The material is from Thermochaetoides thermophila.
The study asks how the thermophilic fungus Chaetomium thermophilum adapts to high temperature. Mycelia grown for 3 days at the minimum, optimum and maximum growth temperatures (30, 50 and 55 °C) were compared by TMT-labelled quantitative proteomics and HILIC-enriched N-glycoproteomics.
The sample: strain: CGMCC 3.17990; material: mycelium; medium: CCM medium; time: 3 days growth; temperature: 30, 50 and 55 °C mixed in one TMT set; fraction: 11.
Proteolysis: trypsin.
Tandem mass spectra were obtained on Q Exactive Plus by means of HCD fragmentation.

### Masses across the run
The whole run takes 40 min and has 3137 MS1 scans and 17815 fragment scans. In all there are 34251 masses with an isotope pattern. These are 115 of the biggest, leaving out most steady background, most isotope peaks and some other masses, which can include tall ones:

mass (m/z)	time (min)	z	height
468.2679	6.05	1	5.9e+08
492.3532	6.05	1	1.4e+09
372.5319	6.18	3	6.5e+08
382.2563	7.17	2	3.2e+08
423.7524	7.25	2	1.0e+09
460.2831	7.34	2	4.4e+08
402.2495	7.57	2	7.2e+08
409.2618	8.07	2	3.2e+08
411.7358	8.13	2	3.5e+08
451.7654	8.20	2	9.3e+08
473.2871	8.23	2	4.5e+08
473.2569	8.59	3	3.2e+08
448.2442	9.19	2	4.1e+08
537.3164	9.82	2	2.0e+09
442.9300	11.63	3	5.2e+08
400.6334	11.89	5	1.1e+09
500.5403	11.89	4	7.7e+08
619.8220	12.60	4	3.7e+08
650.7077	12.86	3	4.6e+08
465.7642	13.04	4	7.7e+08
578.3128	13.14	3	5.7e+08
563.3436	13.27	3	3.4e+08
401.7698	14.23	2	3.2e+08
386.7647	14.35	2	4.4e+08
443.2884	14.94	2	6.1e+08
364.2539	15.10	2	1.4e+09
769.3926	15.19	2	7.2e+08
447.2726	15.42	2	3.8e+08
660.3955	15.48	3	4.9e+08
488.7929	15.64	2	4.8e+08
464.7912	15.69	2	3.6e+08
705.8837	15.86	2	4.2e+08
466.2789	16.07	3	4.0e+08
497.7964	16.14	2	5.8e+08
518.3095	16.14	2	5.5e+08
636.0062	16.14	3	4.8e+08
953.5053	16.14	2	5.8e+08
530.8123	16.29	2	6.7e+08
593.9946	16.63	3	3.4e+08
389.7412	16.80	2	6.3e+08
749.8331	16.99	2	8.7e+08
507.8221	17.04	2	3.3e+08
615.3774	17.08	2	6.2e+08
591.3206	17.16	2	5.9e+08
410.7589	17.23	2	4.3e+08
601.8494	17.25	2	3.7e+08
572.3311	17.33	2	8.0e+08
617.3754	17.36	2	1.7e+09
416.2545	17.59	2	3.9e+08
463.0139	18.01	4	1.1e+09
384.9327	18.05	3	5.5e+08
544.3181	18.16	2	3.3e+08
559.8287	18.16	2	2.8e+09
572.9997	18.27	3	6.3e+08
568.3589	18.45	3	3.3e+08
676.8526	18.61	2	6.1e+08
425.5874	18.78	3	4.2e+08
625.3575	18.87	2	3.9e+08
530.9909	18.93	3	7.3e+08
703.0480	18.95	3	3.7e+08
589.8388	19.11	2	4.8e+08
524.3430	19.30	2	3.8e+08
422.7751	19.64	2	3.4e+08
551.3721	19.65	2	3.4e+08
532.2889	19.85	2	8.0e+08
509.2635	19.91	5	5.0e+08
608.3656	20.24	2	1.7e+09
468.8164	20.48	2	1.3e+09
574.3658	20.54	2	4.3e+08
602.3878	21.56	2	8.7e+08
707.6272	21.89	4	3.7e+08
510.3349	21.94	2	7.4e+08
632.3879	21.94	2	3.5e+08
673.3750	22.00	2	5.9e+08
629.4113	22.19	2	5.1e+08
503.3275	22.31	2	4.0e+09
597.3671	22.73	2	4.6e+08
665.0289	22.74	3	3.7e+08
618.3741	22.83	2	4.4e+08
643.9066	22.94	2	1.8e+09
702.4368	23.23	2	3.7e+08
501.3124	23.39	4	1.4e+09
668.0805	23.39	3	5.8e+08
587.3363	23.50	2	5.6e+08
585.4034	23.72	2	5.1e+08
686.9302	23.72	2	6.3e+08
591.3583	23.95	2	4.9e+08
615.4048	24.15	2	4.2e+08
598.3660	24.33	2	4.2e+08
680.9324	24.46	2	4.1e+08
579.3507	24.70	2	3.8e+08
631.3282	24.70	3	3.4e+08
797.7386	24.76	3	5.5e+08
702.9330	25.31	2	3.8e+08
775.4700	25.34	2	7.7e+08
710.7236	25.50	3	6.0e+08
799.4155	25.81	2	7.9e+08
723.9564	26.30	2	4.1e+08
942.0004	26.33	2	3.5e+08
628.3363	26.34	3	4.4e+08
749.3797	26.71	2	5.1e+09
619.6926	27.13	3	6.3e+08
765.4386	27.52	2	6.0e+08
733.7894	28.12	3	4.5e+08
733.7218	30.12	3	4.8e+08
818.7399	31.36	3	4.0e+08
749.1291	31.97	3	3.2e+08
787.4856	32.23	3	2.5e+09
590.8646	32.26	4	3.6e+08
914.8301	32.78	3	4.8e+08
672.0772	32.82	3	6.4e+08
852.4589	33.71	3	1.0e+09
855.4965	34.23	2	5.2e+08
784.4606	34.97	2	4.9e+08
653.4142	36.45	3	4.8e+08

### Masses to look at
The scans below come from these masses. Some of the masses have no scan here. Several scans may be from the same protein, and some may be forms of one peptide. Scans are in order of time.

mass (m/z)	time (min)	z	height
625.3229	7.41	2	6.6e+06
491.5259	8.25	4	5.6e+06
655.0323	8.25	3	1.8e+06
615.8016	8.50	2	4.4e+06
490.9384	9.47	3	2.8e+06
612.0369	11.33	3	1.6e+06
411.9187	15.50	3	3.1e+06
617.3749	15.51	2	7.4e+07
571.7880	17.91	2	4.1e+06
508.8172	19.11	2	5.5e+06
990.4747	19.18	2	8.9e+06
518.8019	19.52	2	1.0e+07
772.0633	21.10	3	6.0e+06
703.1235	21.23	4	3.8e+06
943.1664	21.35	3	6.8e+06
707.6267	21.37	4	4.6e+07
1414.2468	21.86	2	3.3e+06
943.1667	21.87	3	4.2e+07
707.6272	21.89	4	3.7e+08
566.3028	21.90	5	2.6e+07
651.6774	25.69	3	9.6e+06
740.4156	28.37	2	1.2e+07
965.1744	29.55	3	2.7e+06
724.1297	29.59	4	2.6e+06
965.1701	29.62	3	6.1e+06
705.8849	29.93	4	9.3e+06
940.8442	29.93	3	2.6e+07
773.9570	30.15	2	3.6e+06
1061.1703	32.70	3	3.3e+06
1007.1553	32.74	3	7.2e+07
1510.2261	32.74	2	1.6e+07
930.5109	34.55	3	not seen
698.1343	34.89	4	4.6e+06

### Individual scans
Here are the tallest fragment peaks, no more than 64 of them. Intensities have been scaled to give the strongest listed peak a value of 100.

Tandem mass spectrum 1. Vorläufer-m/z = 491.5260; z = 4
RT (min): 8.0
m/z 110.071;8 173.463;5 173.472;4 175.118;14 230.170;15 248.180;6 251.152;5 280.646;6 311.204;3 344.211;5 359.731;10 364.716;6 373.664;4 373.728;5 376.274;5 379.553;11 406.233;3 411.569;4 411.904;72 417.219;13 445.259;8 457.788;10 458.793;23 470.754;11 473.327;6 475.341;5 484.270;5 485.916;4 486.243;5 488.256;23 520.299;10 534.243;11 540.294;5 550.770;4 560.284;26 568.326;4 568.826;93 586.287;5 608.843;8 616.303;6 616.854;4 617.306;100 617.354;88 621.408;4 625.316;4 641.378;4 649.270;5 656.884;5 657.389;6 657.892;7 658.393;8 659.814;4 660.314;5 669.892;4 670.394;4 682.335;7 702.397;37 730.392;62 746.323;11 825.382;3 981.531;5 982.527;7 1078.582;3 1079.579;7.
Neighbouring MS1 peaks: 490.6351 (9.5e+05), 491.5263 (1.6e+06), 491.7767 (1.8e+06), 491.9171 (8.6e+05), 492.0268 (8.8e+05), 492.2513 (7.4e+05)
Peptide: (+229.16)-NTDGLPPK(+229.16)GHAAGNR (confident)
Source protein: Hyaluronan/mRNA-binding protein domain-containing protein (CTHT_0022330, G0S428, Chaetomium thermophilum)
Interpreted peaks: 110.071 -> imm H | 175.118 -> y1 | 230.170 -> tag ion | 344.211 -> b1 | 379.553 -> y9^3+ | 411.904 -> y10^3+ | 417.219 -> y4 | 445.259 -> b2 | 488.256 -> y5 | 520.299 -> y8^2+ | 560.284 -> b3 | 568.826 -> y9^2+ | 608.843 -> y10-17^2+ | 617.306 -> b4 | 617.354 -> y10^2+ | 625.316 -> y6 | 641.378 -> b8^2+ | 669.892 -> b9^2+ | 670.394 -> b9^2+ M+1 | 682.335 -> y7 | 702.397 -> y12^2+ | 730.392 -> b5

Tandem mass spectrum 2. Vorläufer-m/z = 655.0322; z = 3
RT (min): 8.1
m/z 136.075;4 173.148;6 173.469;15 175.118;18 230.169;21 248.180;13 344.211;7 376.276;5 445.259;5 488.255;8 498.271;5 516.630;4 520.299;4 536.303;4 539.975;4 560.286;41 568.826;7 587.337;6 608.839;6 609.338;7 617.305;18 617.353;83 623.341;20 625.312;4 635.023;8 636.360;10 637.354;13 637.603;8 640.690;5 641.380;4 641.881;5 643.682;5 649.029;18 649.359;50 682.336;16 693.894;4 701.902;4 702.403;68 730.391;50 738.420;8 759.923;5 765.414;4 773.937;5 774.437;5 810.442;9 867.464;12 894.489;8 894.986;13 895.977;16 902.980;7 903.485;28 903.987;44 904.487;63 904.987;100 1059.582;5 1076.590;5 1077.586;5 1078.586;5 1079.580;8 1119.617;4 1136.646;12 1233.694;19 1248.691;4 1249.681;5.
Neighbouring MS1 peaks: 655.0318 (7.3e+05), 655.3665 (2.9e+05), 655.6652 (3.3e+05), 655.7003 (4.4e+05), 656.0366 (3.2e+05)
Same neutral mass as scan 1, at another charge and at about the same time. The peaks in common include scan 1's y1, y5, y6, y7, y8^2+, y9^2+, y10^2+ and y12^2+.
Peptide: (+229.16)-NTDGLPPK(+229.16)GHAAGNR (confident)
Source protein: Hyaluronan/mRNA-binding protein domain-containing protein (CTHT_0022330, G0S428, Chaetomium thermophilum)
Interpreted peaks: 175.118 -> y1 | 230.169 -> tag ion | 344.211 -> b1 | 445.259 -> b2 | 488.255 -> y5 | 520.299 -> y8^2+ | 560.286 -> b3 | 568.826 -> y9^2+ | 608.839 -> y10-17^2+ | 609.338 -> y10-17^2+ M+1 | 617.305 -> b4 | 617.353 -> y10^2+ | 625.312 -> y6 | 641.380 -> b8^2+ | 641.881 -> b8^2+ M+1 | 649.029 -> precursor-18^3+ | 649.359 -> precursor-17^3+ | 682.336 -> y7 | 693.894 -> y12-17^2+ | 702.403 -> y12^2+ | 730.391 -> b5 | 738.420 -> b10^2+ | 759.923 -> y13^2+ | 773.937 -> b11^2+ | 774.437 -> b11^2+ M+1 | 810.442 -> y14^2+ | 894.986 -> b14^2+ | 1119.617 -> y9-17 | 1136.646 -> y9 | 1233.694 -> y10

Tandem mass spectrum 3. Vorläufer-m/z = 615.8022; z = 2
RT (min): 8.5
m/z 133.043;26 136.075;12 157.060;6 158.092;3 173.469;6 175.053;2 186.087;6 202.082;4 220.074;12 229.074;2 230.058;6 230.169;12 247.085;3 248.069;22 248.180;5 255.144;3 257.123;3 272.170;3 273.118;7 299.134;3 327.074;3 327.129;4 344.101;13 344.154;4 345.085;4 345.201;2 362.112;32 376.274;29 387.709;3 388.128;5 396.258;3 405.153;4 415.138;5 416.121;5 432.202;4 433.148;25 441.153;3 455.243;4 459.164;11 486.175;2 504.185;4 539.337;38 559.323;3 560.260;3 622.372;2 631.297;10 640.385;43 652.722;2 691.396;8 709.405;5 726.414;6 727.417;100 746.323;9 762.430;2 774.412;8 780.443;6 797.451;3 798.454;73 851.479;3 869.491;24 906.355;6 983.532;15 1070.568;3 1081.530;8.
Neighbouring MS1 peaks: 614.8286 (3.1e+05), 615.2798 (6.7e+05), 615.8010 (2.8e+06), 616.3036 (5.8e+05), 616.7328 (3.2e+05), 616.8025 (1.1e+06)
Peptide: C(+57.02)SNAASTYK(+229.16) (confident)
Source protein: Glucanase (CTHT_0050750, G0SD43, Chaetomium thermophilum)
Interpreted peaks: 133.043 -> a1 | 136.075 -> imm Y | 158.092 -> internal NA-28 | 186.087 -> internal NA | 202.082 -> internal SN | 220.074 -> a2 | 230.058 -> b2-18 | 230.169 -> tag ion | 248.069 -> b2 | 257.123 -> internal NAA | 273.118 -> internal SNA | 344.101 -> b3-18 | 344.154 -> internal SNAA | 345.085 -> b3-17 | 362.112 -> b3 | 376.274 -> y1 | 405.153 -> a4 | 415.138 -> b4-18 | 416.121 -> b4-17 | 433.148 -> b4 | 486.175 -> b5-18 | 504.185 -> b5 | 539.337 -> y2 | 622.372 -> y3-18 | 640.385 -> y3 | 709.405 -> y4-18 | 727.417 -> y4 | 780.443 -> y5-18 | 798.454 -> y5 | 851.479 -> y6-18 | 869.491 -> y6 | 983.532 -> y7 | 1070.568 -> y8

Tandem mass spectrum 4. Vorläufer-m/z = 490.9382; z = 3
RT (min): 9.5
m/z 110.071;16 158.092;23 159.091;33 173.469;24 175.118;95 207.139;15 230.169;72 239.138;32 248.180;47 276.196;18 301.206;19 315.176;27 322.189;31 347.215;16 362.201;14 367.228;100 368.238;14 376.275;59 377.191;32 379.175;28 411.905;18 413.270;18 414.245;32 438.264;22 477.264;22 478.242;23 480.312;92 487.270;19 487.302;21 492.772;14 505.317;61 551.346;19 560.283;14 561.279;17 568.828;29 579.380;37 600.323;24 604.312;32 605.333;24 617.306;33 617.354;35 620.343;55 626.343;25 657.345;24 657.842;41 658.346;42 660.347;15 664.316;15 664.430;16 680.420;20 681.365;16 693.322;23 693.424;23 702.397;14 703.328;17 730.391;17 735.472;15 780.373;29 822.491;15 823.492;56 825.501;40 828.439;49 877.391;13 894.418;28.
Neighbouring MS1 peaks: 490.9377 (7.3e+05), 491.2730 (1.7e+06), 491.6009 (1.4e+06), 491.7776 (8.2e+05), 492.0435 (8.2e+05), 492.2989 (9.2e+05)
Peptide: (+229.16)-AADRPAVAPMSR (confident)
Source protein: Histone demethylase (H3-trimethyl-K4 specific)-like protein (CTHT_0027590, G0S765, Chaetomium thermophilum)
Interpreted peaks: 158.092 -> y1-17 | 175.118 -> y1 | 230.169 -> tag ion | 301.206 -> b1 | 322.189 -> b4^2+ | 362.201 -> b5-17^2+ | 487.270 -> b3 | 492.772 -> y9^2+ | 561.279 -> y5 | 605.333 -> b10^2+ | 626.343 -> b4-17 | 660.347 -> y6 | 828.439 -> y8
Probably mixed in: (+229.16)-AHILAAR (2+), giving 438.264 -> b2 | 551.346 -> b3 | 664.430 -> b4 | 680.420 -> y6 | 735.472 -> b5

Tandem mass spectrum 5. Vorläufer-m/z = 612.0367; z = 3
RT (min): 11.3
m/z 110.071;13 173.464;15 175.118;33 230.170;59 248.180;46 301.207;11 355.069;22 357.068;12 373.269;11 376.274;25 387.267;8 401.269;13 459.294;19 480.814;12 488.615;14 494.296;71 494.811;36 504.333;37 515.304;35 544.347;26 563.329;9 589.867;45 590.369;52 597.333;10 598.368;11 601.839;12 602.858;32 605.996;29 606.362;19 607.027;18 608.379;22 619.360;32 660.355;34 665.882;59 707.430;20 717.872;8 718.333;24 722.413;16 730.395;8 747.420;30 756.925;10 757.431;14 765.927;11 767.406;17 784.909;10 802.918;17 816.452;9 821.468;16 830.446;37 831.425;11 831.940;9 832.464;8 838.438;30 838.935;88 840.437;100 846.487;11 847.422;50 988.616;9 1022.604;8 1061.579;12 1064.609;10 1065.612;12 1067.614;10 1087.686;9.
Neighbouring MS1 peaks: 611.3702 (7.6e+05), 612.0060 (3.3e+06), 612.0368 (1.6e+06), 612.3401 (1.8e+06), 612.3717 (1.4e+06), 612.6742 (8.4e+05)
Peptide: (+229.16)-K(+229.16)SVGSAVQDQK(+229.16) (confident)
Source protein: Histone demethylase (H3-trimethyl-K4 specific)-like protein (CTHT_0027590, G0S765, Chaetomium thermophilum)
Interpreted peaks: 230.170 -> tag ion | 376.274 -> y1 | 387.267 -> b3^2+ | 459.294 -> b5^2+ | 494.811 -> b6^2+ | 504.333 -> y2 | 544.347 -> b7^2+ | 606.362 -> precursor-17^3+ | 608.379 -> b8^2+ | 619.360 -> y3 | 665.882 -> b9^2+ | 730.395 -> y4-17 | 747.420 -> y4 | 846.487 -> y5 | 988.616 -> b6 | 1061.579 -> y8 | 1087.686 -> b7

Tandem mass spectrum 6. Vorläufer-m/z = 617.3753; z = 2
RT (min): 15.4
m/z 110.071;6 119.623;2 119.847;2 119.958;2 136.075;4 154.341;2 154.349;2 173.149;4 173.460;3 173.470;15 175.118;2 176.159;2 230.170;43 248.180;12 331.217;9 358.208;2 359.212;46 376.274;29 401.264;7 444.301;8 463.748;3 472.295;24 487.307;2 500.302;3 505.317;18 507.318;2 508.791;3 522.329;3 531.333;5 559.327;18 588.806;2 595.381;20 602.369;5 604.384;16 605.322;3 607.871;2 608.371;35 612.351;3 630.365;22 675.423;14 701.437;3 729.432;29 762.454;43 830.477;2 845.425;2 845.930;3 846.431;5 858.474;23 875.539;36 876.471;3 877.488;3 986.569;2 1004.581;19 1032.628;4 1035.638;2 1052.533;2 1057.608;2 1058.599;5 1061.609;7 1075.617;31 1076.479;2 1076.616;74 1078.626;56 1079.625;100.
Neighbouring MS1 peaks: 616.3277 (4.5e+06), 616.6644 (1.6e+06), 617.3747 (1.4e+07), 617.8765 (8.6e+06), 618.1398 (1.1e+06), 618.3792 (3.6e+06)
Peptide: (+229.16)-EISAVEK(+229.16) (confident)
Source protein: F-actin-capping protein subunit alpha (CTHT_0041430, P9WF01, Chaetomium thermophilum)
Interpreted peaks: 230.170 -> tag ion | 331.217 -> a1 | 359.212 -> b1 | 376.274 -> y1 | 444.301 -> a2 | 472.295 -> b2 | 487.307 -> y2-18 | 505.317 -> y2 | 531.333 -> a3 | 559.327 -> b3 | 602.369 -> a4 | 604.384 -> y3 | 608.371 -> precursor-18^2+ | 612.351 -> b4-18 | 630.365 -> b4 | 675.423 -> y4 | 701.437 -> a5 | 729.432 -> b5 | 762.454 -> y5 | 830.477 -> a6 | 858.474 -> b6 | 875.539 -> y6

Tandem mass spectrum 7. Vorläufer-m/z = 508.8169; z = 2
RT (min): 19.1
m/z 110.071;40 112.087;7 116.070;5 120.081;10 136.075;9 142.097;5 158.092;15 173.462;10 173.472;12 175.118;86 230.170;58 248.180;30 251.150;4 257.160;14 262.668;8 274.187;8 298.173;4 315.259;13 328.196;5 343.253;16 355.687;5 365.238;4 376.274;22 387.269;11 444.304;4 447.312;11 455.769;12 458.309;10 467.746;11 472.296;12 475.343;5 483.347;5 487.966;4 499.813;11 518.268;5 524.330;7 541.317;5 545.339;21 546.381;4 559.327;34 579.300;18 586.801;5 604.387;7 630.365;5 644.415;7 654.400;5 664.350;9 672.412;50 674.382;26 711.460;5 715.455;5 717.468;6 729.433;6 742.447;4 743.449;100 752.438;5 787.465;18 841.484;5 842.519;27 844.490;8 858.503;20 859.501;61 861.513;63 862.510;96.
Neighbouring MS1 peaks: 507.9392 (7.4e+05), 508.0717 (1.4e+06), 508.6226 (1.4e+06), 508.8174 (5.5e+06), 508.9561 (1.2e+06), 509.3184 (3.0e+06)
Peptide: (+229.16)-IESLAVR (confident)
Source protein: Uncharacterized protein (CTHT_0025180, G0S5W6, Chaetomium thermophilum)
Interpreted peaks: 112.087 -> imm R-17 | 158.092 -> y1-17 | 175.118 -> y1 | 230.170 -> tag ion | 257.160 -> y2-17 | 274.187 -> y2 | 315.259 -> a1 | 328.196 -> y3-17 | 343.253 -> b1 | 444.304 -> a2 | 458.309 -> y4 | 472.296 -> b2 | 499.813 -> precursor-18^2+ | 541.317 -> b3-18 | 545.339 -> y5 | 559.327 -> b3 | 644.415 -> a4 | 654.400 -> b4-18 | 672.412 -> b4 | 674.382 -> y6 | 715.455 -> a5 | 743.449 -> b5 | 842.519 -> b6

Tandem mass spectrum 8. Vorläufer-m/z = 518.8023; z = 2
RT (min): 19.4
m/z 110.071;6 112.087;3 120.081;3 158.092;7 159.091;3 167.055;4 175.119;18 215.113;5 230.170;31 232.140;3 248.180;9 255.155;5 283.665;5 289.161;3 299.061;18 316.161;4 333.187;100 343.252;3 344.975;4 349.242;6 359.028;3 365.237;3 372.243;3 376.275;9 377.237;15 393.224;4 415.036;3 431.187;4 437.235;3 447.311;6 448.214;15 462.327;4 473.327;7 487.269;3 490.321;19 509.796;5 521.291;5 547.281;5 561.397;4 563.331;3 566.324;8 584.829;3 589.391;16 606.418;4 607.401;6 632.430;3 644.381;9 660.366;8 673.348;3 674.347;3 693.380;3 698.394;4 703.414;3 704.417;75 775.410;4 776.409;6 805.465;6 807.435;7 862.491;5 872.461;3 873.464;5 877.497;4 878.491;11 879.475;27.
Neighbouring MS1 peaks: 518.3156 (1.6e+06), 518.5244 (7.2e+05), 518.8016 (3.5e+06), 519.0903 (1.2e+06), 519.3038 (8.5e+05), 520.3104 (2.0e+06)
Peptide: (+229.16)-FIVDTGR (confident)
Source protein: Glucanase (CTHT_0050750, G0SD43, Chaetomium thermophilum)
Interpreted peaks: 112.087 -> imm R-17 | 120.081 -> imm F | 158.092 -> y1-17 | 175.119 -> y1 | 215.113 -> y2-17 | 230.170 -> tag ion | 232.140 -> y2 | 316.161 -> y3-17 | 333.187 -> y3 | 349.242 -> a1 | 377.237 -> b1 | 431.187 -> y4-17 | 448.214 -> y4 | 462.327 -> a2 | 490.321 -> b2 | 509.796 -> precursor-18^2+ | 547.281 -> y5 | 561.397 -> a3 | 589.391 -> b3 | 660.366 -> y6 | 704.417 -> b4 | 805.465 -> b5 | 862.491 -> b6
Probably mixed in: (+229.16)-AAHGIPPDFLQR (3+), giving 372.243 -> b2 | 563.331 -> y4 | 566.324 -> b4 | 775.410 -> y6 | 872.461 -> y7

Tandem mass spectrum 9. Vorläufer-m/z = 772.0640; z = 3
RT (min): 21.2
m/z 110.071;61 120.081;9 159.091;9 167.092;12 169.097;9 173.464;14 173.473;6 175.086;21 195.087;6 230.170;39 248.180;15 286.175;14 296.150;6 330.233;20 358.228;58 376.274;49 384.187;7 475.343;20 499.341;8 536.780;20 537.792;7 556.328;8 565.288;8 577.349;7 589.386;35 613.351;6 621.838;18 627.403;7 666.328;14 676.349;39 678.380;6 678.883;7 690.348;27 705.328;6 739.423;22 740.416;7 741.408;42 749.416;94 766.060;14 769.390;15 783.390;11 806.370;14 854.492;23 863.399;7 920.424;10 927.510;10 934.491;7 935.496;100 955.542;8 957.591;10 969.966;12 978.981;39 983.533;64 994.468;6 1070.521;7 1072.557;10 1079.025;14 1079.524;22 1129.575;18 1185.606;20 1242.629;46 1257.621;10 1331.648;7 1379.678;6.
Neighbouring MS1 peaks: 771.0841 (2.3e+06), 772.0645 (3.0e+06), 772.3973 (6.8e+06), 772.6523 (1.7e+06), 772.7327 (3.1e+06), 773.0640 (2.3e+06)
Peptide: (+229.16)-QPTGQLEW(+15.99)GHWC(+57.02)NVK(+229.16) (probable)
Source protein: Glucanase (CTHT_0050750, G0SD43, Chaetomium thermophilum)
Interpreted peaks: 110.071 -> imm H | 159.091 -> imm W | 167.092 -> internal GH-28 | 195.087 -> internal GH | 230.170 -> tag ion | 330.233 -> a1 | 358.228 -> b1 | 376.274 -> y1 | 384.187 -> internal PTGQ | 475.343 -> y2 | 536.780 -> y6^2+ | 556.328 -> b3 | 565.288 -> y7^2+ | 589.386 -> y3 | 613.351 -> b4 | 666.328 -> y8^2+ | 690.348 -> b10^2+ | 741.408 -> b5 | 749.416 -> y4 | 766.060 -> precursor-18^3+ | 783.390 -> b11^2+ | 854.492 -> b6 | 863.399 -> b12^2+ | 920.424 -> b13^2+ | 935.496 -> y5 | 955.542 -> a7 | 969.966 -> b14^2+ | 978.981 -> y14^2+ | 983.533 -> b7 | 1072.557 -> y6 | 1129.575 -> y7 | 1185.606 -> b8 | 1242.629 -> b9 | 1331.648 -> y8 | 1379.678 -> b10

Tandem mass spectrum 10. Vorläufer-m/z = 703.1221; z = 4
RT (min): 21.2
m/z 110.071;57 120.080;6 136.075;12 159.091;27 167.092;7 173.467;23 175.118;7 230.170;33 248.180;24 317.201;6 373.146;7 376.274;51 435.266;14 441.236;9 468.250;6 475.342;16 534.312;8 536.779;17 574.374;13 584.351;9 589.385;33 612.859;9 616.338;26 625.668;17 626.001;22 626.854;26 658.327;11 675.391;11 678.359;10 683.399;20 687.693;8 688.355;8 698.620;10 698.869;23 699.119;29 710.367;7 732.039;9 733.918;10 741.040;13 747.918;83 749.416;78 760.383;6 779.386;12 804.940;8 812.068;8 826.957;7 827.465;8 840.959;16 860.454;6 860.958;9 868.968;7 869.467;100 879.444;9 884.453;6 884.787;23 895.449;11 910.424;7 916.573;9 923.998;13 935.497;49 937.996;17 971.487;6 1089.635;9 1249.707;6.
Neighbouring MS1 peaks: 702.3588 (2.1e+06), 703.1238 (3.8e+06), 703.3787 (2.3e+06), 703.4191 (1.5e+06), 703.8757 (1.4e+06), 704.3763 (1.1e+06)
Compared with scan 9, this peptide measures about 495.29 Da heavier. Recurring here: scan 9's y1, y2, y3, y4, y5 and y6^2+. Moved by the same mass, divided by the ion's charge: that scan's b10^2+ to 937.996 (b13^2+ here).
Peptide: (+229.16)-NGK(+229.16)Q(-17.03)PTGQLEWGHWC(+57.02)NVK(+229.16) (possible); (+229.16)-N(-17.03)GK(+229.16)QPTGQLEWGHWC(+57.02)NVK(+229.16) (unlikely)
Positional isomers that this scan does not fully resolve.
Source protein: Glucanase (CTHT_0050750, G0SD43, Chaetomium thermophilum), if the peptide is right
Interpreted peaks for the leading candidate: 110.071 -> imm H | 159.091 -> imm W | 230.170 -> tag ion | 373.146 -> internal EWG | 376.274 -> y1 | 435.266 -> b4^2+ | 468.250 -> y5^2+ | 475.342 -> y2 | 534.312 -> b6^2+ | 536.779 -> y6^2+ | 589.385 -> y3 | 625.668 -> b13^3+ | 626.001 -> b13^3+ M+1 | 626.854 -> b8^2+ | 658.327 -> y8^2+ | 683.399 -> b9^2+ | 687.693 -> b14^3+ | 698.620 -> precursor-18^4+ | 698.869 -> precursor-17^4+ | 699.119 -> precursor-17^4+ M+1 | 741.040 -> b15^3+ | 747.918 -> b10^2+ | 749.416 -> y4 | 779.386 -> y10^2+ | 812.068 -> b17^3+ | 840.959 -> b11^2+ | 860.454 -> b12-18^2+ | 860.958 -> b12-17^2+ | 869.467 -> b12^2+ | 935.497 -> y5 | 937.996 -> b13^2+

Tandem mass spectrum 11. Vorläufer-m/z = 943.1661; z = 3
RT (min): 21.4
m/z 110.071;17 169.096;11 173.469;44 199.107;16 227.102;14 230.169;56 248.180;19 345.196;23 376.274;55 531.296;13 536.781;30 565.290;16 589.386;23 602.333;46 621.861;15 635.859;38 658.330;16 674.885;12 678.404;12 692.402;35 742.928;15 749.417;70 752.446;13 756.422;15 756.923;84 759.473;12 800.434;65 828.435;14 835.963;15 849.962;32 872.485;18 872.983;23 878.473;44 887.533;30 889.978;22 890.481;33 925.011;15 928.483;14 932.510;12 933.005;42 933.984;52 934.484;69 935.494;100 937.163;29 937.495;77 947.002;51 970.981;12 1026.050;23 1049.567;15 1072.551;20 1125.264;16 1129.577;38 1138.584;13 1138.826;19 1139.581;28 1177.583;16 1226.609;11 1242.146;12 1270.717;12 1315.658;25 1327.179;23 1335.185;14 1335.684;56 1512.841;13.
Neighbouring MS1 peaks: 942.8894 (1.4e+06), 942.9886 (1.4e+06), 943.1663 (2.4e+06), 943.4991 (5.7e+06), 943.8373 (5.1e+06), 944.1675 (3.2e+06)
Compared with scan 9, this peptide measures about 513.31 Da heavier. The peaks in common include scan 9's y1, y3, y4, y5, y6, y6^2+, y7 and y7^2+. Shifted by that mass, divided by the ion's charge: that scan's b10^2+ to 947.002 (b13^2+ here), b14^2+ to 1226.609 (b17^2+ here).
Peptide: (+229.16)-N(+0.98)GK(+229.16)QPTGQLEWGHWC(+57.02)NVK(+229.16) (confident)
Source protein: Glucanase (CTHT_0050750, G0SD43, Chaetomium thermophilum)
Interpreted peaks: 110.071 -> imm H | 199.107 -> internal PT | 230.169 -> tag ion | 345.196 -> b1 | 376.274 -> y1 | 536.781 -> y6^2+ | 565.290 -> y7^2+ | 589.386 -> y3 | 635.859 -> b8^2+ | 658.330 -> y8^2+ | 692.402 -> b9^2+ | 749.417 -> y4 | 756.923 -> b10^2+ | 759.473 -> b3 | 828.435 -> y17^3+ | 849.962 -> b11^2+ | 878.473 -> b12^2+ | 887.533 -> b4 | 935.494 -> y5 | 937.163 -> precursor-18^3+ | 937.495 -> precursor-17^3+ | 947.002 -> b13^2+ | 970.981 -> y14^2+ | 1072.551 -> y6 | 1129.577 -> y7 | 1226.609 -> b17^2+ | 1242.146 -> y17^2+ | 1270.717 -> b8 | 1315.658 -> y8 | 1512.841 -> b10

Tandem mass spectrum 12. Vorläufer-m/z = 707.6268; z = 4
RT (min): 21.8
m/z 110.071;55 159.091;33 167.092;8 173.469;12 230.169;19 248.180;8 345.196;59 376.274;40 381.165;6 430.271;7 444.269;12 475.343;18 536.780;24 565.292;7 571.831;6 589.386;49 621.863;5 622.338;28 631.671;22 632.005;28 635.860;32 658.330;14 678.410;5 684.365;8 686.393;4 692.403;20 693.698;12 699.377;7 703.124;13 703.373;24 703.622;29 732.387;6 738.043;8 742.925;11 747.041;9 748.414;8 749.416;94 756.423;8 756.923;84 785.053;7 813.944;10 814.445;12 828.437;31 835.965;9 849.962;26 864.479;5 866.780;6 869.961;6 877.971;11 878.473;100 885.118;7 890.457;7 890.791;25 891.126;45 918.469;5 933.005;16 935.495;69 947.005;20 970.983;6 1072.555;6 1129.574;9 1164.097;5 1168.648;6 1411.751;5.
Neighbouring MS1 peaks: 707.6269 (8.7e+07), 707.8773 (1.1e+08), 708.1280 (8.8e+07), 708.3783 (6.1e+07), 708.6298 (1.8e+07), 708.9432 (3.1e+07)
Same neutral mass as scan 11, in a different charge state and at about the same time. The peaks in common include scan 11's y5, y6, y6^2+, y7, y7^2+, y8^2+, y14^2+ and y17^3+.
Peptide: (+229.16)-N(+0.98)GK(+229.16)QPTGQLEWGHWC(+57.02)NVK(+229.16) (confident)
Source protein: Glucanase (CTHT_0050750, G0SD43, Chaetomium thermophilum)
Interpreted peaks: 110.071 -> imm H | 159.091 -> imm W | 230.169 -> tag ion | 345.196 -> b1 | 376.274 -> y1 | 381.165 -> internal WGH | 444.269 -> b4^2+ | 475.343 -> y2 | 536.780 -> y6^2+ | 565.292 -> y7^2+ | 571.831 -> b7^2+ | 589.386 -> y3 | 631.671 -> b13^3+ | 632.005 -> b13^3+ M+1 | 635.860 -> b8^2+ | 658.330 -> y8^2+ | 692.403 -> b9^2+ | 693.698 -> b14^3+ | 703.124 -> precursor-18^4+ | 703.373 -> precursor-17^4+ | 703.622 -> precursor-17^4+ M+1 | 732.387 -> y4-17 | 747.041 -> b15^3+ | 748.414 -> b10-17^2+ | 749.416 -> y4 | 756.923 -> b10^2+ | 785.053 -> b16^3+ | 828.437 -> y17^3+ | 849.962 -> b11^2+ | 869.961 -> b12-17^2+ | 878.473 -> b12^2+ | 918.469 -> y5-17 | 935.495 -> y5 | 947.005 -> b13^2+ | 970.983 -> y14^2+ | 1072.555 -> y6 | 1129.574 -> y7

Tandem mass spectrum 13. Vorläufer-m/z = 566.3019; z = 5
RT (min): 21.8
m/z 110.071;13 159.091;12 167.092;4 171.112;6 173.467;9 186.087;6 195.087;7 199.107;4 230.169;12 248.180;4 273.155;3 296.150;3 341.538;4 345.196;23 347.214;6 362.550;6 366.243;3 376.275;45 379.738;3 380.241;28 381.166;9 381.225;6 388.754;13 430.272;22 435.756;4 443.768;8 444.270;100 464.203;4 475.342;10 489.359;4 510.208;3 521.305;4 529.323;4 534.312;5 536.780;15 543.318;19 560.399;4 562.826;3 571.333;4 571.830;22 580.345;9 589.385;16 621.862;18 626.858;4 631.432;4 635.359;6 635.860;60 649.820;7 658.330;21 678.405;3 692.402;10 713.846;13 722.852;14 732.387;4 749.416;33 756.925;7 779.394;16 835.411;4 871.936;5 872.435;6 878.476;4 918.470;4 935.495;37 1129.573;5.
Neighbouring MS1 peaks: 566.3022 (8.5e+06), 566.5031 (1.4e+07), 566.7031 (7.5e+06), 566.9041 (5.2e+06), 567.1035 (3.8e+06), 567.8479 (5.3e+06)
Same neutral mass as scan 11, in a different charge state and at about the same time. The peaks in common include that scan's b12^2+, y1, y3, y4, y5, y6^2+, y7 and y8^2+.
Peptide: (+229.16)-N(+0.98)GK(+229.16)QPTGQLEWGHWC(+57.02)NVK(+229.16) (confident)
Source protein: Glucanase (CTHT_0050750, G0SD43, Chaetomium thermophilum)
Interpreted peaks: 110.071 -> imm H | 159.091 -> imm W | 167.092 -> internal GH-28 | 171.112 -> internal PT-28 | 186.087 -> internal GQ | 195.087 -> internal GH | 199.107 -> internal PT | 230.169 -> tag ion | 345.196 -> b1 | 376.275 -> y1 | 380.241 -> b3^2+ | 381.166 -> internal WGH | 435.756 -> b4-17^2+ | 444.270 -> b4^2+ | 475.342 -> y2 | 510.208 -> internal EWGH | 534.312 -> b6-18^2+ | 536.780 -> y6^2+ | 543.318 -> b6^2+ | 562.826 -> b7-18^2+ | 571.830 -> b7^2+ | 589.385 -> y3 | 626.858 -> b8-18^2+ | 635.860 -> b8^2+ | 649.820 -> y8-17^2+ | 658.330 -> y8^2+ | 692.402 -> b9^2+ | 713.846 -> y9-18^2+ | 722.852 -> y9^2+ | 732.387 -> y4-17 | 749.416 -> y4 | 756.925 -> b10^2+ | 779.394 -> y10^2+ | 871.936 -> y12^2+ | 872.435 -> y12^2+ M+1 | 878.476 -> b12^2+ | 918.470 -> y5-17 | 935.495 -> y5 | 1129.573 -> y7

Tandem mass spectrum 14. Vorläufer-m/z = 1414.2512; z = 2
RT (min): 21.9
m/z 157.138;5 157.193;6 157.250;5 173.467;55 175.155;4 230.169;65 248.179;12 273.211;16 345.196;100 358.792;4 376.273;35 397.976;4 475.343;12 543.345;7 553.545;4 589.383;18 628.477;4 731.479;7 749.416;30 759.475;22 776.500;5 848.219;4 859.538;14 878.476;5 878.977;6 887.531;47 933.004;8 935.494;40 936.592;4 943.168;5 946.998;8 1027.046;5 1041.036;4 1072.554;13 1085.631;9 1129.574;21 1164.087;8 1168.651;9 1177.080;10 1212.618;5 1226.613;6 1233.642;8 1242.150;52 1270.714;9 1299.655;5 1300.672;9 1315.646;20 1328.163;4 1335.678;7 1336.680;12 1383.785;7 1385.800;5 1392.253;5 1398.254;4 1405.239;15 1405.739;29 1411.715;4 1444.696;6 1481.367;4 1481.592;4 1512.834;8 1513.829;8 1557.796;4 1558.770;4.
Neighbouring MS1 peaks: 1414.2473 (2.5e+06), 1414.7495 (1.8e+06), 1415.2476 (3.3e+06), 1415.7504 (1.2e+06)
The same neutral mass as scan 12, at another charge and at about the same time. Shared peaks include scan 12's b13^2+, y1, y2, y3, y4, y5, y6 and y7.
Peptide: (+229.16)-N(+0.98)GK(+229.16)QPTGQLEWGHWC(+57.02)NVK(+229.16) (confident)
Source protein: Glucanase (CTHT_0050750, G0SD43, Chaetomium thermophilum)
Interpreted peaks: 230.169 -> tag ion | 345.196 -> b1 | 376.273 -> y1 | 475.343 -> y2 | 543.345 -> internal GK(+229.16)Q | 589.383 -> y3 | 731.479 -> a3 | 749.416 -> y4 | 759.475 -> b3 | 859.538 -> a4 | 878.476 -> b12^2+ | 878.977 -> b12^2+ M+1 | 887.531 -> b4 | 935.494 -> y5 | 946.998 -> b13^2+ | 1072.554 -> y6 | 1085.631 -> b6 | 1129.574 -> y7 | 1177.080 -> b16^2+ | 1226.613 -> b17^2+ | 1233.642 -> y17-17^2+ | 1242.150 -> y17^2+ | 1270.714 -> b8 | 1315.646 -> y8 | 1383.785 -> b9 | 1405.239 -> precursor-18^2+ | 1405.739 -> precursor-17^2+ | 1444.696 -> y9 | 1512.834 -> b10 | 1513.829 -> b10 M+1

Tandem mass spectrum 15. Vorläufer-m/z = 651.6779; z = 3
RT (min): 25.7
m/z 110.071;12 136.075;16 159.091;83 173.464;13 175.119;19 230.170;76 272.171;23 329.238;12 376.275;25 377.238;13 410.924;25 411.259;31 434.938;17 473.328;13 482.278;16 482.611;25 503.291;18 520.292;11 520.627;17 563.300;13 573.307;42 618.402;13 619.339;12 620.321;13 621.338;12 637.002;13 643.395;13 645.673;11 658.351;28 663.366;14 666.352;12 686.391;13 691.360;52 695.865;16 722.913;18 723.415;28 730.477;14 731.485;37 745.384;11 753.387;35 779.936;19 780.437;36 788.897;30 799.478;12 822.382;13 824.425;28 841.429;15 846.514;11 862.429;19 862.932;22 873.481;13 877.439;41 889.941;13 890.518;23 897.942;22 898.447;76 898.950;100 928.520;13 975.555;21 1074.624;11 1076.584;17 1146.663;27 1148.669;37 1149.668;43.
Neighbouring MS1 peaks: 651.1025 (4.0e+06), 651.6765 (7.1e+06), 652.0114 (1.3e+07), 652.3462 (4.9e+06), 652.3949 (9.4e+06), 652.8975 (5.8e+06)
Peptide: (+229.16)-FGEGAWWC(+57.02)TK(+229.16)PR (confident)
Source protein: Uncharacterized protein (CTHT_0048650, G0SB26, Chaetomium thermophilum)
Interpreted peaks: 159.091 -> imm W | 175.119 -> y1 | 230.170 -> tag ion | 272.171 -> y2 | 377.238 -> b1 | 563.300 -> b3 | 619.339 -> internal C(+57.02)TK(+229.16) | 620.321 -> b4 | 645.673 -> precursor-18^3+ | 658.351 -> y8-18^2+ | 663.366 -> a5 | 691.360 -> b5 | 695.865 -> y9^2+ | 730.477 -> y4 | 788.897 -> y11^2+ | 841.429 -> b10^2+ | 873.481 -> y5-17 | 877.439 -> b6 | 1076.584 -> y6
Probably mixed in: (+229.16)-VEDLLEK(+229.16) (2+), giving 376.275 -> y1 | 573.307 -> b3 | 618.402 -> y3 | 686.391 -> b4 | 731.485 -> y4 | 799.478 -> b5 | 846.514 -> y5 | 928.520 -> b6 | 975.555 -> y6

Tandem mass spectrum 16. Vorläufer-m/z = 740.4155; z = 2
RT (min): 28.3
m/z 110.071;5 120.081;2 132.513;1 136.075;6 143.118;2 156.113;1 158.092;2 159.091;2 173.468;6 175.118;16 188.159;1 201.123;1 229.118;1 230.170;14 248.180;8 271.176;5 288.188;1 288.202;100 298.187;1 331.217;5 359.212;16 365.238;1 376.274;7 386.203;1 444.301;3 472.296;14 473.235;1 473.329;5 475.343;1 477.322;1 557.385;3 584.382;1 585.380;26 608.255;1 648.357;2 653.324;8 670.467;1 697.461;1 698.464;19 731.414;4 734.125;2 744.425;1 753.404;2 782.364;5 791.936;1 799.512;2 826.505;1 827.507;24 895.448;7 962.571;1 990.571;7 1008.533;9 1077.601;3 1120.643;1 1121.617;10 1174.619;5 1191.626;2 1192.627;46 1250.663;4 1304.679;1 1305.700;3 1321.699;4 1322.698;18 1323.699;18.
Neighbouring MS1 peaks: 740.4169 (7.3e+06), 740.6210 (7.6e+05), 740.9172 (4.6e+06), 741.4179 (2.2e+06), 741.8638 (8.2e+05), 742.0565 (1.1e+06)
Peptide: (+229.16)-ELLIQ(+0.98)YSDIR (confident)
Source protein: Glucanase (CTHT_0050750, G0SD43, Chaetomium thermophilum)
Interpreted peaks: 136.075 -> imm Y | 158.092 -> y1-17 | 175.118 -> y1 | 201.123 -> internal DI-28 | 229.118 -> internal DI | 230.170 -> tag ion | 271.176 -> y2-17 | 288.202 -> y2 | 331.217 -> a1 | 359.212 -> b1 | 386.203 -> y3-17 | 444.301 -> a2 | 472.296 -> b2 | 473.235 -> y4-17 | 557.385 -> a3 | 585.380 -> b3 | 653.324 -> y5 | 670.467 -> a4 | 698.464 -> b4 | 731.414 -> precursor-18^2+ | 782.364 -> y6 | 799.512 -> a5 | 827.507 -> b5 | 895.448 -> y7 | 962.571 -> a6 | 990.571 -> b6 | 1008.533 -> y8 | 1077.601 -> b7 | 1121.617 -> y9 | 1174.619 -> b8-18 | 1192.627 -> b8 | 1305.700 -> b9

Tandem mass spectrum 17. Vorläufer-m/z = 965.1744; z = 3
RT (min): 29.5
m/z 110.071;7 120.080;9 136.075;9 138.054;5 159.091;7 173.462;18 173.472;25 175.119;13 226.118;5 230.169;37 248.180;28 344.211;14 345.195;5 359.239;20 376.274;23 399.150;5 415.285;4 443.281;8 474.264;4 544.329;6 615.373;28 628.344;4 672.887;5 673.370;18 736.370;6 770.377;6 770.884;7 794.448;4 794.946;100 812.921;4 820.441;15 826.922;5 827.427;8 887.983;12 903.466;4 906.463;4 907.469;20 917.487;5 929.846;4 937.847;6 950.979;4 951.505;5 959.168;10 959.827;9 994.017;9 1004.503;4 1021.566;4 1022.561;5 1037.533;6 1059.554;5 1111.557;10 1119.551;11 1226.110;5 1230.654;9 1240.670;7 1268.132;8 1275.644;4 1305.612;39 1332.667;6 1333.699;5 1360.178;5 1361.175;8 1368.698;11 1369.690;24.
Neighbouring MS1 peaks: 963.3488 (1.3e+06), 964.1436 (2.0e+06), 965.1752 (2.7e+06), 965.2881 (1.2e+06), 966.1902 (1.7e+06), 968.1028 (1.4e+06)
Peptide: (+229.16)-NVTEFSPDADPFDK(+229.16)EAVVDLAR (probable)
Source protein: Uncharacterized protein (CTHT_0048650, G0SB26, Chaetomium thermophilum)
Interpreted peaks: 120.080 -> imm F | 175.119 -> y1 | 230.169 -> tag ion | 344.211 -> b1 | 359.239 -> y3 | 399.150 -> internal PDAD | 415.285 -> a2 | 443.281 -> b2 | 474.264 -> y4 | 544.329 -> b3 | 615.373 -> y9^2+ | 672.887 -> y10^2+ | 673.370 -> b4 | 794.946 -> y12^2+ | 820.441 -> b5 | 887.983 -> y14^2+ | 907.469 -> b6 | 917.487 -> internal PFDK(+229.16)EA | 959.168 -> precursor-18^3+ | 994.017 -> y16^2+ | 1037.533 -> y17^2+ | 1111.557 -> b16^2+ | 1119.551 -> b8 | 1226.110 -> y20^2+ | 1268.132 -> b19^2+ | 1275.644 -> y21^2+ | 1305.612 -> b10

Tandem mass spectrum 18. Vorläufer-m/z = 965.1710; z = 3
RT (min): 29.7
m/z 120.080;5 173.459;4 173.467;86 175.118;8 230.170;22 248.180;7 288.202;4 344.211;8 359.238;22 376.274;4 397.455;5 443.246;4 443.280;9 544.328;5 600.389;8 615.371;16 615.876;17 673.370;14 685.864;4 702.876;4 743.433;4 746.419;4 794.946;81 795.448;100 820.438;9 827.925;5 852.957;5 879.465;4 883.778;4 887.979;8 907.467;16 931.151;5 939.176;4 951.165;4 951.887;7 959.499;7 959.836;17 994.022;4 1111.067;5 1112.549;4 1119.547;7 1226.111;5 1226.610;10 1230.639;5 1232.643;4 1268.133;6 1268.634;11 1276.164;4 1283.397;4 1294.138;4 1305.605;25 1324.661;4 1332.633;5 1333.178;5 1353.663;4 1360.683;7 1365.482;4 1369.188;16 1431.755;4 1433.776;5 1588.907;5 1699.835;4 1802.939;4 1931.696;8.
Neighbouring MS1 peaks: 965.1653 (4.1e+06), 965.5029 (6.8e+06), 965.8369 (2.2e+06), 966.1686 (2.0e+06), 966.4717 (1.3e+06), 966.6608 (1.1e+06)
The same precursor as scan 17 and at about the same time. Shared peaks include scan 17's b19^2+, y1, y3, y9^2+, y12^2+, y14^2+, y16^2+ and y20^2+.
Peptide: (+229.16)-NVTEFSPDADPFDK(+229.16)EAVVDLAR (confident)
Source protein: Uncharacterized protein (CTHT_0048650, G0SB26, Chaetomium thermophilum)
Interpreted peaks: 120.080 -> imm F | 175.118 -> y1 | 230.170 -> tag ion | 344.211 -> b1 | 359.238 -> y3 | 443.280 -> b2 | 544.328 -> b3 | 615.371 -> y9^2+ | 615.876 -> y9^2+ M+1 | 673.370 -> b4 | 743.433 -> y7 | 746.419 -> y11^2+ | 794.946 -> y12^2+ | 795.448 -> y12^2+ M+1 | 820.438 -> b5 | 879.465 -> y14-17^2+ | 887.979 -> y14^2+ | 907.467 -> b6 | 959.499 -> precursor-17^3+ | 959.836 -> precursor-17^3+ M+1 | 994.022 -> y16^2+ | 1111.067 -> y18^2+ | 1119.547 -> b8 | 1226.111 -> y20^2+ | 1226.610 -> y20^2+ M+1 | 1268.133 -> b19^2+ | 1268.634 -> b19^2+ M+1 | 1305.605 -> b10

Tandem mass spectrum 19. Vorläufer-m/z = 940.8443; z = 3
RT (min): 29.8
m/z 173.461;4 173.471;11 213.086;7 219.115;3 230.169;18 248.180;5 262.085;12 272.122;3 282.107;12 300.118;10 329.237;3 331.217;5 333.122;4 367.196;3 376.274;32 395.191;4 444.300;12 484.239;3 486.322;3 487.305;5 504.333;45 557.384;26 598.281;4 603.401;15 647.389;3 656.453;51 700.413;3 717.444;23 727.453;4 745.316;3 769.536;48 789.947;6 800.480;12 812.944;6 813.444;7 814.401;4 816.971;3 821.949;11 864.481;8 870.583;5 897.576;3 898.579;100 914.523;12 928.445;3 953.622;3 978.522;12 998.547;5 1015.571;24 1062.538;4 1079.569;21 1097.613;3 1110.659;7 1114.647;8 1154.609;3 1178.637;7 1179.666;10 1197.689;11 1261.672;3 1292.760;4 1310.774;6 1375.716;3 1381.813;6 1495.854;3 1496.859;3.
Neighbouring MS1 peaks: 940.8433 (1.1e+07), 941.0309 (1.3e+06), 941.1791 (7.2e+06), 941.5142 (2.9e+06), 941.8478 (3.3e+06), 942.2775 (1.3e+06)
Peptide: (+229.16)-TILVIEPDSLANM(+15.99)VTNM(+15.99)NVQK(+229.16) (confident)
Source protein: Glucanase (CTHT_0050750, G0SD43, Chaetomium thermophilum)
Interpreted peaks: 213.086 -> internal PD | 230.169 -> tag ion | 262.085 -> internal NM(+15.99) | 282.107 -> internal PDS-18 | 300.118 -> internal PDS | 331.217 -> b1 | 333.122 -> internal ANM(+15.99) | 376.274 -> y1 | 444.300 -> b2 | 484.239 -> internal PDSLA | 486.322 -> y2-18 | 487.305 -> y2-17 | 504.333 -> y2 | 557.384 -> b3 | 598.281 -> internal PDSLAN | 603.401 -> y3 | 656.453 -> b4 | 700.413 -> y4-17 | 717.444 -> y4 | 769.536 -> b5 | 800.480 -> y5-64 | 864.481 -> y5 | 870.583 -> a6 | 898.579 -> b6 | 914.523 -> y6-64 | 978.522 -> y6 | 1015.571 -> y7-64 | 1062.538 -> y7-17 | 1079.569 -> y7 | 1110.659 -> b8 | 1178.637 -> y8 | 1197.689 -> b9 | 1261.672 -> y9-64 | 1292.760 -> b10-18 | 1310.774 -> b10 | 1375.716 -> y10-64 | 1381.813 -> b11 | 1495.854 -> b12 | 1496.859 -> b12 M+1

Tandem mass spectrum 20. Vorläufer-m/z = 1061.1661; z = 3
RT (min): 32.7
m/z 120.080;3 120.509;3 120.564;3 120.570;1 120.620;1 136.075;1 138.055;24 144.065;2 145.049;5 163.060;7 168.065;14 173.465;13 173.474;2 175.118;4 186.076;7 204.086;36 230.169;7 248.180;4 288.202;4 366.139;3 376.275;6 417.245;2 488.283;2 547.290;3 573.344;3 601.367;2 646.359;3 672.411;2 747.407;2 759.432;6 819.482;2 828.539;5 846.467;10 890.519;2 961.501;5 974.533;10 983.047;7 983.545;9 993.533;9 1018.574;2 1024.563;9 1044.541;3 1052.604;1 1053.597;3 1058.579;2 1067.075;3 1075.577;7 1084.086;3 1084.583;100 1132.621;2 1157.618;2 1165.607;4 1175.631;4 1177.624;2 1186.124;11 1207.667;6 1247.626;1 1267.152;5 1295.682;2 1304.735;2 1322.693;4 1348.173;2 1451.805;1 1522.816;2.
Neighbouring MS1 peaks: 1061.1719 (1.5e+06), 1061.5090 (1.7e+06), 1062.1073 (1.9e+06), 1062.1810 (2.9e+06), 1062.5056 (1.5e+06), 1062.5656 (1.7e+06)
Peptide: (+229.16)-NVTVDTLFSGTLAEIR plus an N-glycan near 1216 Da; its composition is open (probable)
Source protein: Glucanase (CTHT_0050750, G0SD43, Chaetomium thermophilum)
Interpreted peaks: 120.080 -> imm F | 138.055 -> ox HexNAc fragment | 144.065 -> ox HexNAc fragment | 168.065 -> ox HexNAc-2H2O | 175.118 -> y1 | 186.076 -> ox HexNAc-H2O | 204.086 -> ox HexNAc | 230.169 -> tag ion | 288.202 -> y2 | 366.139 -> ox HexHexNAc | 417.245 -> y3 | 488.283 -> y4 | 601.367 -> y5 | 759.432 -> y7 | 846.467 -> y8 | 983.047 -> Y0^2+ | 983.545 -> Y0^2+ M+1 | 993.533 -> y9 | 1084.583 -> Y1^2+ | 1186.124 -> Y2^2+ | 1207.667 -> y11 | 1267.152 -> Y3^2+ | 1322.693 -> y12 | 1348.173 -> Y4^2+ | 1522.816 -> y14

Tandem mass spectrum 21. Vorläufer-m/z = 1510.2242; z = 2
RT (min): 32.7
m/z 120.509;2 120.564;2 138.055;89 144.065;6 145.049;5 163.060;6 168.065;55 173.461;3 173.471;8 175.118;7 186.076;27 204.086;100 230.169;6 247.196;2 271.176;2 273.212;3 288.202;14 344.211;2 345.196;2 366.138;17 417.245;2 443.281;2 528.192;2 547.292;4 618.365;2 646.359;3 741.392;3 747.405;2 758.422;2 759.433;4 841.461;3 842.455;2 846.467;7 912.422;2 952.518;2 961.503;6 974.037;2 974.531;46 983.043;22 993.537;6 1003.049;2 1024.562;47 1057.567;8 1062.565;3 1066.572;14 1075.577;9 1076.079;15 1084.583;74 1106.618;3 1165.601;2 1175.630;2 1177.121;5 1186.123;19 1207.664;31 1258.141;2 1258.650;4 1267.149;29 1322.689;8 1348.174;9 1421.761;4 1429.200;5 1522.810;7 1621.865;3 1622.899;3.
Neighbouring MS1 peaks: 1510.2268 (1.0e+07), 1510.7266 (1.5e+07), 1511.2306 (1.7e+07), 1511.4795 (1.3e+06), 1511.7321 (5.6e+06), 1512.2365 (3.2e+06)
Peptide: (+229.16)-N(+1054.37)VTVDTLFSGTLAEIR (probable)
Source protein: Glucanase (CTHT_0050750, G0SD43, Chaetomium thermophilum)
Interpreted peaks: 138.055 -> ox HexNAc fragment | 144.065 -> ox HexNAc fragment | 168.065 -> ox HexNAc-2H2O | 175.118 -> y1 | 186.076 -> ox HexNAc-H2O | 204.086 -> ox HexNAc | 230.169 -> tag ion | 271.176 -> y2-17 | 288.202 -> y2 | 344.211 -> b1 | 366.138 -> ox HexHexNAc | 417.245 -> y3 | 443.281 -> b2 | 528.192 -> ox Hex2HexNAc | 741.392 -> b5-17 | 758.422 -> b5 | 759.433 -> y7 | 841.461 -> b6-18 | 846.467 -> y8 | 983.043 -> Y0^2+ | 993.537 -> y9 | 1084.583 -> Y1^2+ | 1106.618 -> y10 | 1186.123 -> Y2^2+ | 1207.664 -> y11 | 1267.149 -> Y3^2+ | 1322.689 -> y12 | 1348.174 -> Y4^2+ | 1421.761 -> y13 | 1429.200 -> Y5^2+ | 1522.810 -> y14 | 1621.865 -> y15

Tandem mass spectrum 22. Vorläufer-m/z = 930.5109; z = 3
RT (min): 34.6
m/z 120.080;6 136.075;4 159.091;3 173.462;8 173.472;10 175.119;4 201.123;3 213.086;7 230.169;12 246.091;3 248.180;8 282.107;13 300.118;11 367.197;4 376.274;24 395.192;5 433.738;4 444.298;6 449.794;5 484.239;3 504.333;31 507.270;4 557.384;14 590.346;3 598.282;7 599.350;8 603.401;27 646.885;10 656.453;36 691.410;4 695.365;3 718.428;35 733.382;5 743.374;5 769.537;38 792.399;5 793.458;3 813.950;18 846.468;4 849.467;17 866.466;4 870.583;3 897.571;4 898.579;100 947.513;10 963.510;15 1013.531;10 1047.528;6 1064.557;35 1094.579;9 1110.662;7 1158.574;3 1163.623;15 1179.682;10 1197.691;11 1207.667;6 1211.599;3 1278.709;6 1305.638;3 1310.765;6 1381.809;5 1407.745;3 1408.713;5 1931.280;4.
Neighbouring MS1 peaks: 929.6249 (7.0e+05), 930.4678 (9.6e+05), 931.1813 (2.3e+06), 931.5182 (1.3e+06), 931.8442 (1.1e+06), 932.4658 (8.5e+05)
Against scan 19, the neutral mass is about 31.00 Da lighter. The peaks in common include that scan's b6, b8, b9, b10, b11, y1, y2 and y3.
Peptide: (+229.16)-TILVIEPDSLANMVTNMN(+0.98)VQK(+229.16) (confident)
Source protein: Glucanase (CTHT_0050750, G0SD43, Chaetomium thermophilum)
Interpreted peaks: 201.123 -> internal SL | 213.086 -> internal PD | 230.169 -> tag ion | 246.091 -> internal NM | 282.107 -> internal PDS-18 | 300.118 -> internal PDS | 376.274 -> y1 | 444.298 -> b2 | 484.239 -> internal PDSLA | 504.333 -> y2 | 557.384 -> b3 | 598.282 -> internal PDSLAN | 603.401 -> y3 | 656.453 -> b4 | 718.428 -> y4 | 769.537 -> b5 | 849.467 -> y5 | 870.583 -> a6 | 898.579 -> b6 | 963.510 -> y6 | 1047.528 -> y7-17 | 1064.557 -> y7 | 1110.662 -> b8 | 1163.623 -> y8 | 1179.682 -> b9-18 | 1197.691 -> b9 | 1310.765 -> b10 | 1381.809 -> b11 | 1408.713 -> y10

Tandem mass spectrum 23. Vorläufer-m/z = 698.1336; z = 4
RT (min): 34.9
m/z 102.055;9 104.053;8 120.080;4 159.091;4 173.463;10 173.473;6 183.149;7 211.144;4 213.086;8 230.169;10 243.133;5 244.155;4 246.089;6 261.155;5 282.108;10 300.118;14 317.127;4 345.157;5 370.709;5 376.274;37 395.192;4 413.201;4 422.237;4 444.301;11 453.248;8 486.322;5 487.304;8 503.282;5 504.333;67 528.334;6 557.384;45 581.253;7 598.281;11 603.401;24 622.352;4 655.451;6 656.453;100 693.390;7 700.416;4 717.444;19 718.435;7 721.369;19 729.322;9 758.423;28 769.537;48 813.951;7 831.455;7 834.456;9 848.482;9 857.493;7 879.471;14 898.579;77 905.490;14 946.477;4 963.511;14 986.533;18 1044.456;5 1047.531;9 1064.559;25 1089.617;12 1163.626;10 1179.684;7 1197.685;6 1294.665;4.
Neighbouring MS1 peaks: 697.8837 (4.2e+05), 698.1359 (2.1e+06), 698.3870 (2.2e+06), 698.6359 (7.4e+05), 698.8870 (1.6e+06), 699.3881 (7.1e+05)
The same neutral mass as scan 22, at another charge and at about the same time. A modification may sit on another residue here, which would move the fragments between the two sites. Recurring here: scan 22's b6, b9, y1, y2, y3, y6, y7 and y8.
Peptide: (+229.16)-TILVIEPDSLANMVTN(+0.98)MNVQK(+229.16) (confident)
Source protein: Glucanase (CTHT_0050750, G0SD43, Chaetomium thermophilum)
Interpreted peaks: 102.055 -> imm E | 104.053 -> imm M | 213.086 -> internal PD | 230.169 -> tag ion | 243.133 -> internal IE | 244.155 -> y2-17^2+ | 246.089 -> internal NM | 282.108 -> internal PDS-18 | 300.118 -> internal PDS | 317.127 -> internal ANM | 345.157 -> internal NMV | 376.274 -> y1 | 413.201 -> internal PDSL | 444.301 -> b2 | 486.322 -> y2-18 | 487.304 -> y2-17 | 504.333 -> y2 | 557.384 -> b3 | 598.281 -> internal PDSLAN | 603.401 -> y3 | 656.453 -> b4 | 700.416 -> y4-17 | 717.444 -> y4 | 769.537 -> b5 | 831.455 -> y5-17 | 848.482 -> y5 | 898.579 -> b6 | 946.477 -> y15^2+ | 963.511 -> y6 | 1047.531 -> y7-17 | 1064.559 -> y7 | 1163.626 -> y8 | 1179.684 -> b9-18 | 1197.685 -> b9 | 1294.665 -> y9

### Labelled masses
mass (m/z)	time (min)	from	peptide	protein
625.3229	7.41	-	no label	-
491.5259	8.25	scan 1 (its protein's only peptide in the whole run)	(+229.16)-NTDGLPPK(+229.16)GHAAGNR	Hyaluronan/mRNA-binding protein domain-containing protein (G0S428) (rests on one peptide)
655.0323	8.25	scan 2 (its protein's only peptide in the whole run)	(+229.16)-NTDGLPPK(+229.16)GHAAGNR	Hyaluronan/mRNA-binding protein domain-containing protein (G0S428) (rests on one peptide)
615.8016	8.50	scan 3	C(+57.02)SNAASTYK(+229.16)	Glucanase (G0SD43)
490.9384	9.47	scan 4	(+229.16)-AADRPAVAPMSR	Histone demethylase (H3-trimethyl-K4 specific)-like protein (G0S765)
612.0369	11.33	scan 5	(+229.16)-K(+229.16)SVGSAVQDQK(+229.16)	Histone demethylase (H3-trimethyl-K4 specific)-like protein (G0S765)
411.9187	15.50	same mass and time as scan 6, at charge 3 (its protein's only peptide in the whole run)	(+229.16)-EISAVEK(+229.16)	CTHT_0041430 (rests on one peptide)
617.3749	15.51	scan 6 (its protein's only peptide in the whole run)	(+229.16)-EISAVEK(+229.16)	CTHT_0041430 (rests on one peptide)
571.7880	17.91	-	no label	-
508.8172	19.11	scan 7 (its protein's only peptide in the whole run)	(+229.16)-IESLAVR	Uncharacterized protein (G0S5W6) (rests on one peptide)
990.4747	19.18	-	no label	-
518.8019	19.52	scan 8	(+229.16)-FIVDTGR	Glucanase (G0SD43)
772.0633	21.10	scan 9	(+229.16)-QPTGQLEW(+15.99)GHWC(+57.02)NVK(+229.16)	Glucanase (G0SD43)
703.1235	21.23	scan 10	(+229.16)-NGK(+229.16)Q(-17.03)PTGQLEWGHWC(+57.02)NVK(+229.16) (uncertain)	Glucanase (G0SD43), if the peptide is right
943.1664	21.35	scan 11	(+229.16)-N(+0.98)GK(+229.16)QPTGQLEWGHWC(+57.02)NVK(+229.16)	Glucanase (G0SD43)
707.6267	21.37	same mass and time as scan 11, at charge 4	(+229.16)-N(+0.98)GK(+229.16)QPTGQLEWGHWC(+57.02)NVK(+229.16)	Glucanase (G0SD43)
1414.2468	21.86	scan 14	(+229.16)-N(+0.98)GK(+229.16)QPTGQLEWGHWC(+57.02)NVK(+229.16)	Glucanase (G0SD43)
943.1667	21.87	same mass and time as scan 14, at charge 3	(+229.16)-N(+0.98)GK(+229.16)QPTGQLEWGHWC(+57.02)NVK(+229.16)	Glucanase (G0SD43)
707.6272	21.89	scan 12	(+229.16)-N(+0.98)GK(+229.16)QPTGQLEWGHWC(+57.02)NVK(+229.16)	Glucanase (G0SD43)
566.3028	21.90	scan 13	(+229.16)-N(+0.98)GK(+229.16)QPTGQLEWGHWC(+57.02)NVK(+229.16)	Glucanase (G0SD43)
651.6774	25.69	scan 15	(+229.16)-FGEGAWWC(+57.02)TK(+229.16)PR	Uncharacterized protein (G0SB26)
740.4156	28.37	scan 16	(+229.16)-ELLIQ(+0.98)YSDIR	Glucanase (G0SD43)
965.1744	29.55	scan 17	(+229.16)-NVTEFSPDADPFDK(+229.16)EAVVDLAR	Uncharacterized protein (G0SB26)
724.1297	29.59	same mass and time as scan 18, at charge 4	(+229.16)-NVTEFSPDADPFDK(+229.16)EAVVDLAR	Uncharacterized protein (G0SB26)
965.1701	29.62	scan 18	(+229.16)-NVTEFSPDADPFDK(+229.16)EAVVDLAR	Uncharacterized protein (G0SB26)
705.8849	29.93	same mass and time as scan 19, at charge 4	(+229.16)-TILVIEPDSLANM(+15.99)VTNM(+15.99)NVQK(+229.16)	Glucanase (G0SD43)
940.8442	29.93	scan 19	(+229.16)-TILVIEPDSLANM(+15.99)VTNM(+15.99)NVQK(+229.16)	Glucanase (G0SD43)
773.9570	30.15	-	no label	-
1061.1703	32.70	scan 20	(+229.16)-NVTVDTLFSGTLAEIR carrying about 1216 Da of N-glycan of unsettled composition	Glucanase (G0SD43)
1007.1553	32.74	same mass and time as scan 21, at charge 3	(+229.16)-N(+1054.37)VTVDTLFSGTLAEIR	Glucanase (G0SD43)
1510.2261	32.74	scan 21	(+229.16)-N(+1054.37)VTVDTLFSGTLAEIR	Glucanase (G0SD43)
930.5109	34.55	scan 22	(+229.16)-TILVIEPDSLANMVTNMN(+0.98)VQK(+229.16)	Glucanase (G0SD43)
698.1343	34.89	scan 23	(+229.16)-TILVIEPDSLANMVTN(+0.98)MNVQK(+229.16)	Glucanase (G0SD43)

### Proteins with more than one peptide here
- Scans 3, 8, 9, 11, 12, 13, 14, 16, 19, 20, 21, 22 and 23: 7 peptides of Glucanase (CTHT_0050750, G0SD43, Chaetomium thermophilum). These scans cover residues 167-182, 235-274 and 377-401 of its 476 residues. Scan 10 may belong here too.
- Scans 4 and 5: 2 peptides of Histone demethylase (H3-trimethyl-K4 specific)-like protein (CTHT_0027590, G0S765, Chaetomium thermophilum). These scans cover residues 960-970 and 1655-1666 of its 1756 residues.
- Scans 15, 17 and 18: 2 peptides of Uncharacterized protein (CTHT_0048650, G0SB26, Chaetomium thermophilum). These scans cover residues 309-330 and 352-363 of its 622 residues.